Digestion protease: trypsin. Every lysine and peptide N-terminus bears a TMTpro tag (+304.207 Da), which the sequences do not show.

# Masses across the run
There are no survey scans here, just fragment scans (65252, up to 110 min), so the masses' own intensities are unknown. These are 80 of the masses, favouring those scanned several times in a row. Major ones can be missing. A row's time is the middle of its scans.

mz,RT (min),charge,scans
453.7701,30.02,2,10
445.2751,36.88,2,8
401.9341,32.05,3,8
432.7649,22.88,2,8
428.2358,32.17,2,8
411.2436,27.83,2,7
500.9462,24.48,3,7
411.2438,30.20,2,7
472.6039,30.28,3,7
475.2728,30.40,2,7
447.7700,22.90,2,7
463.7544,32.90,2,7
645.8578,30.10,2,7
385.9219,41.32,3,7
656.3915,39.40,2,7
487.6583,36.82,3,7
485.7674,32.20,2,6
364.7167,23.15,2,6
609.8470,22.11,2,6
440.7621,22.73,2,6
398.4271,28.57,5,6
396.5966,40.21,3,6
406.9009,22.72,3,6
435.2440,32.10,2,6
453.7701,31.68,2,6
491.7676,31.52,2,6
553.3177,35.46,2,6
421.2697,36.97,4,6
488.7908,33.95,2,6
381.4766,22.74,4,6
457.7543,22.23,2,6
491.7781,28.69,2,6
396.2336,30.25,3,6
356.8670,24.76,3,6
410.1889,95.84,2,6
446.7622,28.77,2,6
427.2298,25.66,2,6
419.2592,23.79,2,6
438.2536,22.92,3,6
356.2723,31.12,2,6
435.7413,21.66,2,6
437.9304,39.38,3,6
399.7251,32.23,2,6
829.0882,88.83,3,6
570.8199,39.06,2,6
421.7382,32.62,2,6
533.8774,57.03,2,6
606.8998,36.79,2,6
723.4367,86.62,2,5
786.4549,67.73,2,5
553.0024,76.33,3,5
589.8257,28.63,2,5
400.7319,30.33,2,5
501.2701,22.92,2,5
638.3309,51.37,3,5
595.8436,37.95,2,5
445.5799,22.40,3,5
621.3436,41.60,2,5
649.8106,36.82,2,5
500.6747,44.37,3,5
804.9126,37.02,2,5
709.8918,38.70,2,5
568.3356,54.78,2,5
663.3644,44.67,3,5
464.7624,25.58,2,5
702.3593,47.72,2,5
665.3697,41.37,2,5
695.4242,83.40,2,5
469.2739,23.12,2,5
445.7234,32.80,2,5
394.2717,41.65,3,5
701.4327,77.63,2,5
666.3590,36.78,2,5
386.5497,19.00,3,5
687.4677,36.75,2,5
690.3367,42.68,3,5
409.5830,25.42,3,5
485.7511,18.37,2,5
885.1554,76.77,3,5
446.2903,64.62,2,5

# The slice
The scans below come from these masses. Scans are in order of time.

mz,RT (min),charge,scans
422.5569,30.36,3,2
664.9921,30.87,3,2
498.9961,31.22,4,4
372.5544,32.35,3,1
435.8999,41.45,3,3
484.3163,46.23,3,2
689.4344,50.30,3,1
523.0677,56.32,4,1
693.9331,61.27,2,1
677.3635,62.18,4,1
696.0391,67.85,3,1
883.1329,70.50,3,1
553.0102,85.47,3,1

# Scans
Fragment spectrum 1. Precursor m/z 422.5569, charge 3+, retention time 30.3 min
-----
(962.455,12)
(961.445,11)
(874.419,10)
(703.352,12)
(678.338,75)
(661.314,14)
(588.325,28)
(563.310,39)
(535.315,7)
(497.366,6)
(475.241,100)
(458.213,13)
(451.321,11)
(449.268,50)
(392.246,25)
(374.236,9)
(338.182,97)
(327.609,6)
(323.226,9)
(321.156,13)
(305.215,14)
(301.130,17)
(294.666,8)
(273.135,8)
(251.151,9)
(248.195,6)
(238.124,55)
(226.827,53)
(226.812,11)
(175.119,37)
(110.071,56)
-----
First choice: SGNDLHYR - 0.99
Identified fragments: 110.071 imm. H | 175.119 y1 | 238.124 y3++ | 251.151 int(LH) | 273.135 y6+++ | 294.666 y4++ | 301.130 int(HY) | 305.215 tag ion | 321.156 y2-NH3 | 338.182 y2 | 392.246 b1 | 449.268 b2 | 458.213 y3-NH3 | 475.241 y3 | 535.315 a3 | 563.310 b3 | 588.325 y4 | 661.314 b4-NH3 | 678.338 b4 | 703.352 y5 | 874.419 y7

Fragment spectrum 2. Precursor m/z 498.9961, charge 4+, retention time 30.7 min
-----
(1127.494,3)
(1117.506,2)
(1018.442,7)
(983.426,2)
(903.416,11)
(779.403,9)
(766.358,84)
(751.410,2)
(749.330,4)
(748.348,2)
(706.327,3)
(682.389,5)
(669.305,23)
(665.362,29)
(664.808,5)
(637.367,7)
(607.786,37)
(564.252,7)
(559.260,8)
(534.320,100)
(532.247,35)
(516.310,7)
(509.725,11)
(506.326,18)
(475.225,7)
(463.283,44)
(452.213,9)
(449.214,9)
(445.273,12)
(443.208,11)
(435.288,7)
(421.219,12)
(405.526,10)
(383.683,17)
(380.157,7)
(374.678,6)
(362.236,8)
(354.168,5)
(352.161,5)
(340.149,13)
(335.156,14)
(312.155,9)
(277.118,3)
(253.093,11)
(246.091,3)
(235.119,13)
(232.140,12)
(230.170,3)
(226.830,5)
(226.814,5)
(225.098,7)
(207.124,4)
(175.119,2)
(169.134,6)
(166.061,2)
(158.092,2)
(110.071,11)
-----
First choice: GTAMNPVDHPHGGGEGR - 0.99
Identified fragments: 110.071 imm. H | 158.092 y1-NH3 | 175.119 y1 | 207.124 int(HP-CO) | 225.098 int(DH-CO) | 232.140 y2 | 235.119 int(HP) | 246.091 int(MN) | 253.093 int(DH) | 312.155 int(PVD) | 335.156 y7++ | 340.149 y10+++ | 352.161 int(VDH) | 362.236 b1 | 374.678 y8-H2O++ | 383.683 y8++ | 405.526 y12+++ | 435.288 a2 | 443.208 y9-H2O++ | 445.273 b2-H2O | 449.214 int(PVDH) | 452.213 y9++ | 463.283 b2 | 475.225 y5 | 506.326 a3 | 509.725 y10++ | 516.310 b3-H2O | 532.247 y6 | 534.320 b3 | 559.260 y11++ | 607.786 y12++ | 637.367 a4 | 664.808 y13++ | 665.362 b4 | 669.305 y7 | 748.348 y8-H2O | 749.330 y8-NH3 | 751.410 a5 | 766.358 y8 | 779.403 b5 | 903.416 y9 | 1018.442 y10 | 1117.506 y11

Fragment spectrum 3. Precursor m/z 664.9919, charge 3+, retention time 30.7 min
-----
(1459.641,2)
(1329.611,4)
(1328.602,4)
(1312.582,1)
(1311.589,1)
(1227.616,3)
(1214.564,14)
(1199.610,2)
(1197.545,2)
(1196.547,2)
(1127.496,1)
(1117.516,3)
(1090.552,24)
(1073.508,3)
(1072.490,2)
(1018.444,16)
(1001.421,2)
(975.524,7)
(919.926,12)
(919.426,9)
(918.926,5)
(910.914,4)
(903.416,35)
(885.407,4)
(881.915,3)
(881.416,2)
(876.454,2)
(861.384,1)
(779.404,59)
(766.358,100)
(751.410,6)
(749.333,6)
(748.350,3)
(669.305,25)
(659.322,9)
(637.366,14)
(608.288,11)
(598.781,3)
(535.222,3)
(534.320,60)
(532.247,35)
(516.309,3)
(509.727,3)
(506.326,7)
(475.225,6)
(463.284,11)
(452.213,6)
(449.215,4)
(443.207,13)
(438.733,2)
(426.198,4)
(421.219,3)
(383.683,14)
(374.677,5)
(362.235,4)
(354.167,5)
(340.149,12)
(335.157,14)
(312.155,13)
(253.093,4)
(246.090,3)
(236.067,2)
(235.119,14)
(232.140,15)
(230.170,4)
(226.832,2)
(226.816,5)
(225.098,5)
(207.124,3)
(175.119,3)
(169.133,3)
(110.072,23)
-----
The same neutral mass as scan 2, in a different charge state and at about the same time. Recurring here: scan 2's y7++, y8, y8++, y9, y9++, y10, y10++ and y11.
First choice: GTAMNPVDHPHGGGEGR - 0.99
Identified fragments: 110.072 imm. H | 175.119 y1 | 207.124 int(HP-CO) | 225.098 int(DH-CO) | 232.140 y2 | 235.119 int(HP) | 246.090 int(MN) | 253.093 int(DH) | 312.155 int(PVD) | 335.157 y7++ | 362.235 b1 | 374.677 y8-H2O++ | 383.683 y8++ | 426.198 int(NPVD) | 443.207 y9-H2O++ | 449.215 int(PVDH) | 452.213 y9++ | 463.284 b2 | 475.225 y5 | 506.326 a3 | 509.727 y10++ | 516.309 b3-H2O | 532.247 y6 | 534.320 b3 | 535.222 int(PHGGGE) | 598.781 y12-H2O++ | 659.322 precursor-NH3+++ | 669.305 y7 | 748.350 y8-H2O | 749.333 y8-NH3 | 751.410 a5 | 766.358 y8 | 779.404 b5 | 876.454 b6 | 881.416 b15++ | 881.915 b15++ isotope | 885.407 y9-H2O | 903.416 y9 | 975.524 b7 | 1001.421 y10-NH3 | 1018.444 y10 | 1090.552 b8 | 1117.516 y11 | 1196.547 y12-H2O | 1197.545 y12-NH3 | 1199.610 a9 | 1214.564 y12 | 1227.616 b9 | 1311.589 y13-NH3 | 1312.582 y13-NH3 isotope | 1328.602 y13 | 1329.611 y13 isotope | 1459.641 y14

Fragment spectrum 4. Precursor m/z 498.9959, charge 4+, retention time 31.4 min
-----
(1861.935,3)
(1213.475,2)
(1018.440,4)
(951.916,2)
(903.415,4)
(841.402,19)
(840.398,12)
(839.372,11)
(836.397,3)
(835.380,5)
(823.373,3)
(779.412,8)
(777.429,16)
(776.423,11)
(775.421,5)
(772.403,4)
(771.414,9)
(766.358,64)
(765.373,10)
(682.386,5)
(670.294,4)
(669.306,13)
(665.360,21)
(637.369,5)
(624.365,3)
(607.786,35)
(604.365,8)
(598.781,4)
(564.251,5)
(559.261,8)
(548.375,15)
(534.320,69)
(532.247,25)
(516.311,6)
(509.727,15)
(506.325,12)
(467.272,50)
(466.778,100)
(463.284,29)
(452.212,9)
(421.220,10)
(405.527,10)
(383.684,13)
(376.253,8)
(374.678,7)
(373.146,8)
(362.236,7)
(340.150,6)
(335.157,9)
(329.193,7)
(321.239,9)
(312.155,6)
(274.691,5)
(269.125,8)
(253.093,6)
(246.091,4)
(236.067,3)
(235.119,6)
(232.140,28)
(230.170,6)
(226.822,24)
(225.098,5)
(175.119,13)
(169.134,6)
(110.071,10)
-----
Same neutral mass as scan 3, in a different charge state. Recurring here: scan 3's y7, y7++, y8, y8++, y9, y9++, y10 and y10++.
First choice: GTAMNPVDHPHGGGEGR - 0.99
Identified fragments: 110.071 imm. H | 175.119 y1 | 225.098 int(DH-CO) | 232.140 y2 | 235.119 int(HP) | 246.091 int(MN) | 253.093 int(DH) | 312.155 int(PVD) | 335.157 y7++ | 340.150 y10+++ | 362.236 b1 | 374.678 y8-H2O++ | 383.684 y8++ | 405.527 y12+++ | 452.212 y9++ | 463.284 b2 | 506.325 a3 | 509.727 y10++ | 516.311 b3-H2O | 532.247 y6 | 534.320 b3 | 559.261 y11++ | 598.781 y12-H2O++ | 607.786 y12++ | 637.369 a4 | 665.360 b4 | 669.306 y7 | 766.358 y8 | 903.415 y9 | 1018.440 y10

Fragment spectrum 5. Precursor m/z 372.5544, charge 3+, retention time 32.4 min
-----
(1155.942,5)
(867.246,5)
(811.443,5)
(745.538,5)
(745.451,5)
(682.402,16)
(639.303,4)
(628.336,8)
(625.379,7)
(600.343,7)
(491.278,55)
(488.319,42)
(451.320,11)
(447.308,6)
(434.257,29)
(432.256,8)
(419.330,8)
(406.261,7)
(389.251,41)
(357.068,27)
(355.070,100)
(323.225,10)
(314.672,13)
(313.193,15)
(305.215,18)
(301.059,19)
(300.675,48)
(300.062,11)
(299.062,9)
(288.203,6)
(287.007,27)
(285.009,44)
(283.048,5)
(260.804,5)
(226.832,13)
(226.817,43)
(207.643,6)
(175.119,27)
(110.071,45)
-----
First choice: EGHVTLR - 0.99
Identified fragments: 110.071 imm. H | 175.119 y1 | 288.203 y2 | 305.215 tag ion | 313.193 y5++ | 314.672 b3++ | 389.251 y3 | 406.261 a1 | 434.257 b1 | 488.319 y4 | 491.278 b2 | 600.343 a3 | 625.379 y5 | 628.336 b3 | 682.402 y6

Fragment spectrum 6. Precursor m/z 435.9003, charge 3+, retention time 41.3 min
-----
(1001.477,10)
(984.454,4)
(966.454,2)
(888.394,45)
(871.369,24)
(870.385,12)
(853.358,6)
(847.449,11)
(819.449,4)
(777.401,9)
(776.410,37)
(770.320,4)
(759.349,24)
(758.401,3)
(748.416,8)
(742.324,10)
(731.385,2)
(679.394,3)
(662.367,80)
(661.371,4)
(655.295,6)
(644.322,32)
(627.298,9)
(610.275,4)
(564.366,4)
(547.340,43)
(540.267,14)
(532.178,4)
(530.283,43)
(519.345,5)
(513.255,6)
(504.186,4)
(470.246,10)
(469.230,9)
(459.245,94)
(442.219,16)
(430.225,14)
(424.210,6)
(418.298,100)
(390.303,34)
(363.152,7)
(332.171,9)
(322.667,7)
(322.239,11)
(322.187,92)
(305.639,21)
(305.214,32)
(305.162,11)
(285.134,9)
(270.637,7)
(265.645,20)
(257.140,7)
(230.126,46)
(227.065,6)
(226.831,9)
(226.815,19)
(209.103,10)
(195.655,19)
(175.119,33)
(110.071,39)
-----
First choice: IEDNAHFR - 0.99
Identified fragments: 110.071 imm. H | 175.119 y1 | 209.103 int(AH) | 230.126 y3++ | 257.140 int(HF-CO) | 265.645 y4++ | 285.134 int(HF) | 305.162 y2-NH3 | 305.214 tag ion | 322.187 y2 | 322.667 y5++ | 390.303 a1 | 418.298 b1 | 430.225 precursor-NH3+++ | 442.219 y3-NH3 | 459.245 y3 | 513.255 y4-NH3 | 519.345 a2 | 530.283 y4 | 547.340 b2 | 627.298 y5-NH3 | 644.322 y5 | 662.367 b3 | 742.324 y6-NH3 | 748.416 a4 | 758.401 b4-H2O | 759.349 y6 | 776.410 b4 | 819.449 a5 | 847.449 b5 | 870.385 y7-H2O | 871.369 y7-NH3 | 888.394 y7

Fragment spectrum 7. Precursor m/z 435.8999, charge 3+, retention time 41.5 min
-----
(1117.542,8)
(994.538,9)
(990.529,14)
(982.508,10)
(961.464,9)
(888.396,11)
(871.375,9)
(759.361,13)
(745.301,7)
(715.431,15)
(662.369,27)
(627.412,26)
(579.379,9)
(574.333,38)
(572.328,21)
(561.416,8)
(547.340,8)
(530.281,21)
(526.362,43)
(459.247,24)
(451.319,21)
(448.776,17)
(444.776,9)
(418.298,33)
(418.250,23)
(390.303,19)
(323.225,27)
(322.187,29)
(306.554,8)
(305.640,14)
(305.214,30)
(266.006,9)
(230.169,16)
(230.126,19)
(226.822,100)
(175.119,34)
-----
The same precursor as scan 6 and at about the same time. Shared peaks include that scan's b2, b3, y1, y2, y3, y3++, y4 and y7.
First choice: IEDNAHFR - 0.99
Identified fragments: 175.119 y1 | 230.126 y3++ | 305.214 tag ion | 322.187 y2 | 390.303 a1 | 418.298 b1 | 459.247 y3 | 530.281 y4 | 547.340 b2 | 662.369 b3 | 871.375 y7-NH3 | 888.396 y7

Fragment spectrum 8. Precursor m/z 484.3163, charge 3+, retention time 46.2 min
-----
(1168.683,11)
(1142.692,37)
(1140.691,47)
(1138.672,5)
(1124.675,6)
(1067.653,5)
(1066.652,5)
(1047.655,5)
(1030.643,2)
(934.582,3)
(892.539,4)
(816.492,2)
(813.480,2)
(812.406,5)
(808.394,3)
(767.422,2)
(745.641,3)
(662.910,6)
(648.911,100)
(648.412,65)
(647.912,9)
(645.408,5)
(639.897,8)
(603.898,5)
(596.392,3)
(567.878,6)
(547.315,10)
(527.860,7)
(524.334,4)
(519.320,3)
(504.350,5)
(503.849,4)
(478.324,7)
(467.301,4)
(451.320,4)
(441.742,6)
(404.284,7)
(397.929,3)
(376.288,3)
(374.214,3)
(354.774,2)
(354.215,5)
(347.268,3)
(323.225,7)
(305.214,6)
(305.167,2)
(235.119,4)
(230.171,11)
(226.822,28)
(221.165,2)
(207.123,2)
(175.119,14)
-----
First choice: VLGKAGAAR - 0.90
Identified fragments: 175.119 y1 | 305.214 tag ion | 374.214 y4 | 376.288 a1 | 404.284 b1 | 503.849 b4++ | 504.350 b4++ isotope | 524.334 y8++ | 567.878 b6++ | 934.582 y7 | 1047.655 y8

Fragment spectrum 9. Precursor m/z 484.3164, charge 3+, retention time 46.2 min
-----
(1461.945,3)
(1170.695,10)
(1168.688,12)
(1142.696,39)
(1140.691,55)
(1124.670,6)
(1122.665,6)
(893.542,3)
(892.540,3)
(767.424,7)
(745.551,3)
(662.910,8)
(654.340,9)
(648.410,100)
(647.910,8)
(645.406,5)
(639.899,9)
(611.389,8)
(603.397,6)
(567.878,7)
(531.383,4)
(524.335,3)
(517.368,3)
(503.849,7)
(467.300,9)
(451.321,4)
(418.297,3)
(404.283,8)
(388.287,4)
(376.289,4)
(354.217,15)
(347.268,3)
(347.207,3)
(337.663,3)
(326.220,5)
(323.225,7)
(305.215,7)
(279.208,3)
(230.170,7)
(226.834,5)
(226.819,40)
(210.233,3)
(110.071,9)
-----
The same precursor as scan 8 and at about the same time. Recurring here: scan 8's b1, b4++, b6++ and y8++.
First choice: VLGKAGAAR - 0.90
Identified fragments: 305.215 tag ion | 376.289 a1 | 404.283 b1 | 503.849 b4++ | 517.368 b2 | 524.335 y8++ | 567.878 b6++ | 603.397 b7++

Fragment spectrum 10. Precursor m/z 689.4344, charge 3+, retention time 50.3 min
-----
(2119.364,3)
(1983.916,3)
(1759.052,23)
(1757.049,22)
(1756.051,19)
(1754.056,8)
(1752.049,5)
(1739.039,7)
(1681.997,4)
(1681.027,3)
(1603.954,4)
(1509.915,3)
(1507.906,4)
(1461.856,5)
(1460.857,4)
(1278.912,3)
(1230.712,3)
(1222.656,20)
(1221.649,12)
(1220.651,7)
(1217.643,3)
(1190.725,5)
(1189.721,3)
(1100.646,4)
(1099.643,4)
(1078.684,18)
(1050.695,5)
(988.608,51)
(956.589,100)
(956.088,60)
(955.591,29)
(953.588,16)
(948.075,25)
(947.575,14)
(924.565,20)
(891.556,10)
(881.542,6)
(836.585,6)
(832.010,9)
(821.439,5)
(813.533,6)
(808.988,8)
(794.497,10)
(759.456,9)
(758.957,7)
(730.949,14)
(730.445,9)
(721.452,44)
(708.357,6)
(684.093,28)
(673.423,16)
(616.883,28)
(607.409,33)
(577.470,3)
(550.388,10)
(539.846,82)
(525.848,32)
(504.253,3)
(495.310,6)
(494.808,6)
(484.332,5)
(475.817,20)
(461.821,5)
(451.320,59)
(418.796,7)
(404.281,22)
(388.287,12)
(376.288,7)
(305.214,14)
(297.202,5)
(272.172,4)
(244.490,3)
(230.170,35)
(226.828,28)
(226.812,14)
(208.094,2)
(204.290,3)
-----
First choice: VKNQPGINGVK - 0.99
Identified fragments: 305.214 tag ion | 376.288 a1 | 404.281 b1 | 418.796 b2++ | 451.320 y1 | 475.817 b3++ | 494.808 y7++ | 495.310 y7++ isotope | 539.846 b4++ | 550.388 y2 | 607.409 y3 | 616.883 b6++ | 673.423 b7++ | 721.452 y4 | 730.445 b8++ | 730.949 b8++ isotope | 758.957 b9++ | 759.456 b9++ isotope | 832.010 y10++ | 836.585 b2 | 891.556 y6 | 988.608 y7 | 1050.695 a4 | 1078.684 b4 | 1099.643 y8-NH3 | 1100.646 y8-NH3 isotope | 1230.712 y9

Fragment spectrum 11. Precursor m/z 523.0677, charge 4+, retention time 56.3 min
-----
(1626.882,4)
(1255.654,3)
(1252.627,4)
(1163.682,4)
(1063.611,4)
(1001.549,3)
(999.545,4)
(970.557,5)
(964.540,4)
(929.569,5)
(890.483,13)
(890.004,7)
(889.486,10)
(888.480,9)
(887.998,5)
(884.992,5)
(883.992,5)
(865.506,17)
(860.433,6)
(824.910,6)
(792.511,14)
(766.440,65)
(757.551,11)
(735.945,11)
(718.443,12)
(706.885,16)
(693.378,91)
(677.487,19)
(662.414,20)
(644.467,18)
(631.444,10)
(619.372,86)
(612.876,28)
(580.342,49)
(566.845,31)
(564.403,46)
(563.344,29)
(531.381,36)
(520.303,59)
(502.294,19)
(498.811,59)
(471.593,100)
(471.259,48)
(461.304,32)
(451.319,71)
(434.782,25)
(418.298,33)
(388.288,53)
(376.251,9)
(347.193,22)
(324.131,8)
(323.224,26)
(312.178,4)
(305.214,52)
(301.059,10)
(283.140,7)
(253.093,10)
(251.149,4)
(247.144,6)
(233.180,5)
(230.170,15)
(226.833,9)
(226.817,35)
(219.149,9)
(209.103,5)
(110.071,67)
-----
First choice: AGSVFVVKPGQVHR - 0.99
Identified fragments: 110.071 imm. H | 283.140 int(PGQ) | 305.214 tag ion | 312.178 y2 | 347.193 y6++ | 376.251 b1 | 502.294 b3-H2O | 520.303 b3 | 563.344 y7++ | 612.876 y8++ | 619.372 b4 | 631.444 int(VVK) | 662.414 y9++ | 693.378 y6 | 735.945 y10++ | 766.440 b5 | 865.506 b6

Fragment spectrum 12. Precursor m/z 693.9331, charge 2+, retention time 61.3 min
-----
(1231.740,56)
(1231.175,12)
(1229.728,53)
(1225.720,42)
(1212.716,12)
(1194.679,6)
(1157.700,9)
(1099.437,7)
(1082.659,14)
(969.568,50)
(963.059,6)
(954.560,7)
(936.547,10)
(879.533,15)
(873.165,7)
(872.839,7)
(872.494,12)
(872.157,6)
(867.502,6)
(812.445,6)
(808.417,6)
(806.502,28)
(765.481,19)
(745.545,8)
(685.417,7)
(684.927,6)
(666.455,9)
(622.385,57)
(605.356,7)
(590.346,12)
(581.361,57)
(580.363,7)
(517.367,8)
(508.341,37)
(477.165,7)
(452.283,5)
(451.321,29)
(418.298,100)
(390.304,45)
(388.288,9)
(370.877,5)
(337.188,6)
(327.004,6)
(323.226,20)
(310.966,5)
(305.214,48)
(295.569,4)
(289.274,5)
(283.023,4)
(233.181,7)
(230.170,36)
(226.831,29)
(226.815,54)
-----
First choice: IYLANGK - 0.95
Identified fragments: 305.214 tag ion | 390.304 a1 | 418.298 b1 | 451.321 y1 | 508.341 y2 | 581.361 b2 | 605.356 y3-NH3 | 622.385 y3 | 666.455 a3 | 684.927 precursor-H2O++ | 685.417 precursor-NH3++ | 765.481 b4 | 806.502 y5 | 879.533 b5 | 936.547 b6 | 969.568 y6

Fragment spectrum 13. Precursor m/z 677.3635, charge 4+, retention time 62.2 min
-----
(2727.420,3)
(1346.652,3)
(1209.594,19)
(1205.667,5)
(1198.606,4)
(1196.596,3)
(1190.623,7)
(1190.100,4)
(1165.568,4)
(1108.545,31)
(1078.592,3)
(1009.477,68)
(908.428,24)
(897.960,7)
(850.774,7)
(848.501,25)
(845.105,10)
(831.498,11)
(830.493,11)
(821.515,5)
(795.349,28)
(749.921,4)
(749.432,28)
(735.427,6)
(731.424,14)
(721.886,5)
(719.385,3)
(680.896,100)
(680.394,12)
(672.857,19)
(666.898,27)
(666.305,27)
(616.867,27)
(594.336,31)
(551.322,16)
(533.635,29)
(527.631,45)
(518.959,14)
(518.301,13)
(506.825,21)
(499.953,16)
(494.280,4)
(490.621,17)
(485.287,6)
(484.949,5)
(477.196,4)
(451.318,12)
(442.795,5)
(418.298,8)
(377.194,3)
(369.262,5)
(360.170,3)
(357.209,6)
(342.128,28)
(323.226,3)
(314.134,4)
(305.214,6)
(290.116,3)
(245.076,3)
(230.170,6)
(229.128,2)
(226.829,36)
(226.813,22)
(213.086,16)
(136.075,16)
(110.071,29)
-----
First choice: KFQYGQHTVTLETGMMAR - 0.99
Identified fragments: 110.071 imm. H | 136.075 imm. Y | 229.128 y2-NH3 | 290.116 int(TGM) | 305.214 tag ion | 360.170 y3-NH3 | 369.262 b1++ | 377.194 y3 | 442.795 b2++ | 499.953 b7+++ | 506.825 b3++ | 533.635 b8+++ | 616.867 b5++ | 666.305 y6 | 672.857 precursor-H2O++++ | 680.896 b6++ | 749.432 b7++ | 795.349 y7 | 908.428 y8 | 1009.477 y9 | 1108.545 y10 | 1209.594 y11 | 1346.652 y12

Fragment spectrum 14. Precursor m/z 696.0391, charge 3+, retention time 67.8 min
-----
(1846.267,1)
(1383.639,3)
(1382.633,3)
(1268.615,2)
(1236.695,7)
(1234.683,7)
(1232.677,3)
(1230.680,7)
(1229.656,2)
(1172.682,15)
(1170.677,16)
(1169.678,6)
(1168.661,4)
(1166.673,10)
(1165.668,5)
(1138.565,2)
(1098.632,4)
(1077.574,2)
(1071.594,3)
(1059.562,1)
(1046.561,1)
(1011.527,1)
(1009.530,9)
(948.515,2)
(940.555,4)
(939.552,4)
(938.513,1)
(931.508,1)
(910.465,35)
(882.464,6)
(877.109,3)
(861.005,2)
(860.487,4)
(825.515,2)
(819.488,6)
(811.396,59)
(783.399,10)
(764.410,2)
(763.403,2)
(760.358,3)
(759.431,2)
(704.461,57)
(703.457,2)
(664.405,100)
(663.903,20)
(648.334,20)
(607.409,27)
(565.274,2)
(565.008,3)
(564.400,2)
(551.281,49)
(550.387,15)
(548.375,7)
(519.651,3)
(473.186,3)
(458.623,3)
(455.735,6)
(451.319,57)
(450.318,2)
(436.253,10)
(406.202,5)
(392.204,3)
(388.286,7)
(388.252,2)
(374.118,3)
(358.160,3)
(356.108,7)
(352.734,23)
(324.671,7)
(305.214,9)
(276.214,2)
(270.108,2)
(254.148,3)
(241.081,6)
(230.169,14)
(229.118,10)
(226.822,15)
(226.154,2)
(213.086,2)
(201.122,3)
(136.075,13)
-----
First choice: MDPYVVEEDPGVK - 0.99
Identified fragments: 136.075 imm. Y | 201.122 int(VE-CO) | 213.086 int(DP) | 229.118 int(VE) | 254.148 int(PGV) | 270.108 int(DPG) | 305.214 tag ion | 352.734 y4++ | 356.108 int(EED-H2O) | 358.160 int(VEE) | 374.118 int(EED) | 436.253 b1 | 451.319 y1 | 473.186 int(VEED) | 550.387 y2 | 551.281 b2 | 607.409 y3 | 648.334 b3 | 704.461 y4 | 783.399 a4 | 811.396 b4 | 819.488 y5 | 882.464 a5 | 910.465 b5 | 931.508 y6-NH3 | 1009.530 b6 | 1059.562 y7-H2O | 1077.574 y7 | 1138.565 b7 | 1382.633 b9 | 1383.639 b9 isotope

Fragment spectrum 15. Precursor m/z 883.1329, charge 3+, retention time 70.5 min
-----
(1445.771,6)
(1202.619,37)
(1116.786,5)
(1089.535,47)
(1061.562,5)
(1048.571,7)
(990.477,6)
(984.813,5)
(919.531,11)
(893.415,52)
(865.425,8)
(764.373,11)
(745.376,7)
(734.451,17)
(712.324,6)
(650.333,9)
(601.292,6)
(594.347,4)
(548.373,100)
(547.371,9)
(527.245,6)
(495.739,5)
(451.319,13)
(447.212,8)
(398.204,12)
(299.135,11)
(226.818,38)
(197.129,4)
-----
First choice: ESENEPVIPSNVEGQWPK - 0.99
Identified fragments: 197.129 int(PV) | 299.135 int(PSN) | 398.204 int(PSNV) | 451.319 y1 | 527.245 int(PSNVE) | 548.373 y2 | 650.333 b3 | 734.451 y3 | 764.373 b4 | 865.425 a5 | 893.415 b5 | 919.531 y5 | 990.477 b6 | 1048.571 y6 | 1089.535 b7 | 1202.619 b8 | 1445.771 y10

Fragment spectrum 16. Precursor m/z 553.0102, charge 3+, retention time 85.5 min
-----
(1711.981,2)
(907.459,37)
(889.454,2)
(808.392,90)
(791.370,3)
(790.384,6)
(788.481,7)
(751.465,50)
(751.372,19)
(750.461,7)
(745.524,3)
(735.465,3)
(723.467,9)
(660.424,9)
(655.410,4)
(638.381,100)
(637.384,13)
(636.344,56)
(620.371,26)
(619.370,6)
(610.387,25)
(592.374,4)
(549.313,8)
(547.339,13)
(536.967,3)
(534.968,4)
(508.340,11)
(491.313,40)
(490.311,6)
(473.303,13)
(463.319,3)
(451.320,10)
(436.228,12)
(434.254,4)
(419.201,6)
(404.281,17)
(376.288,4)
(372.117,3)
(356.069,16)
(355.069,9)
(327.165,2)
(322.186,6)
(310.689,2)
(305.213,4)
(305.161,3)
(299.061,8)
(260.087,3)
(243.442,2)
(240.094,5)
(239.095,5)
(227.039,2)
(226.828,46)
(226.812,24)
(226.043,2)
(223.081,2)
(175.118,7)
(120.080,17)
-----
First choice: EILQLTFGK - 0.99
Identified fragments: 120.080 imm. F | 305.213 tag ion | 434.254 b1 | 451.320 y1 | 491.313 y2-NH3 | 508.340 y2 | 547.339 b2 | 638.381 y3-NH3 | 655.410 y3 | 660.424 b3 | 788.481 b4
Probably co-isolated: VSFIVGDSLNFR (3+, m/z 553.31): 175.118 y1 | 322.186 y2 | 436.228 y3 | 549.313 y4 | 636.344 y5 | 751.372 y6 | 751.465 b4 | 808.392 y7 | 907.459 y8

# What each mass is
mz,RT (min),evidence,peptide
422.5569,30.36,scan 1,SGNDLHYR
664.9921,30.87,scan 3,GTAMNPVDHPHGGGEGR
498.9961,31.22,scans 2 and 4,GTAMNPVDHPHGGGEGR
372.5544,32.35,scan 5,EGHVTLR
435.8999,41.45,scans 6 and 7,IEDNAHFR
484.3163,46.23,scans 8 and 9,VLGKAGAAR
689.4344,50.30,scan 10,VKNQPGINGVK
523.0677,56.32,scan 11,AGSVFVVKPGQVHR
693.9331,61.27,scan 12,IYLANGK
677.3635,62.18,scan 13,KFQYGQHTVTLETGMMAR
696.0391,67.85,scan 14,MDPYVVEEDPGVK
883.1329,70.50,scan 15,ESENEPVIPSNVEGQWPK
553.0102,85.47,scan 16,EILQLTFGK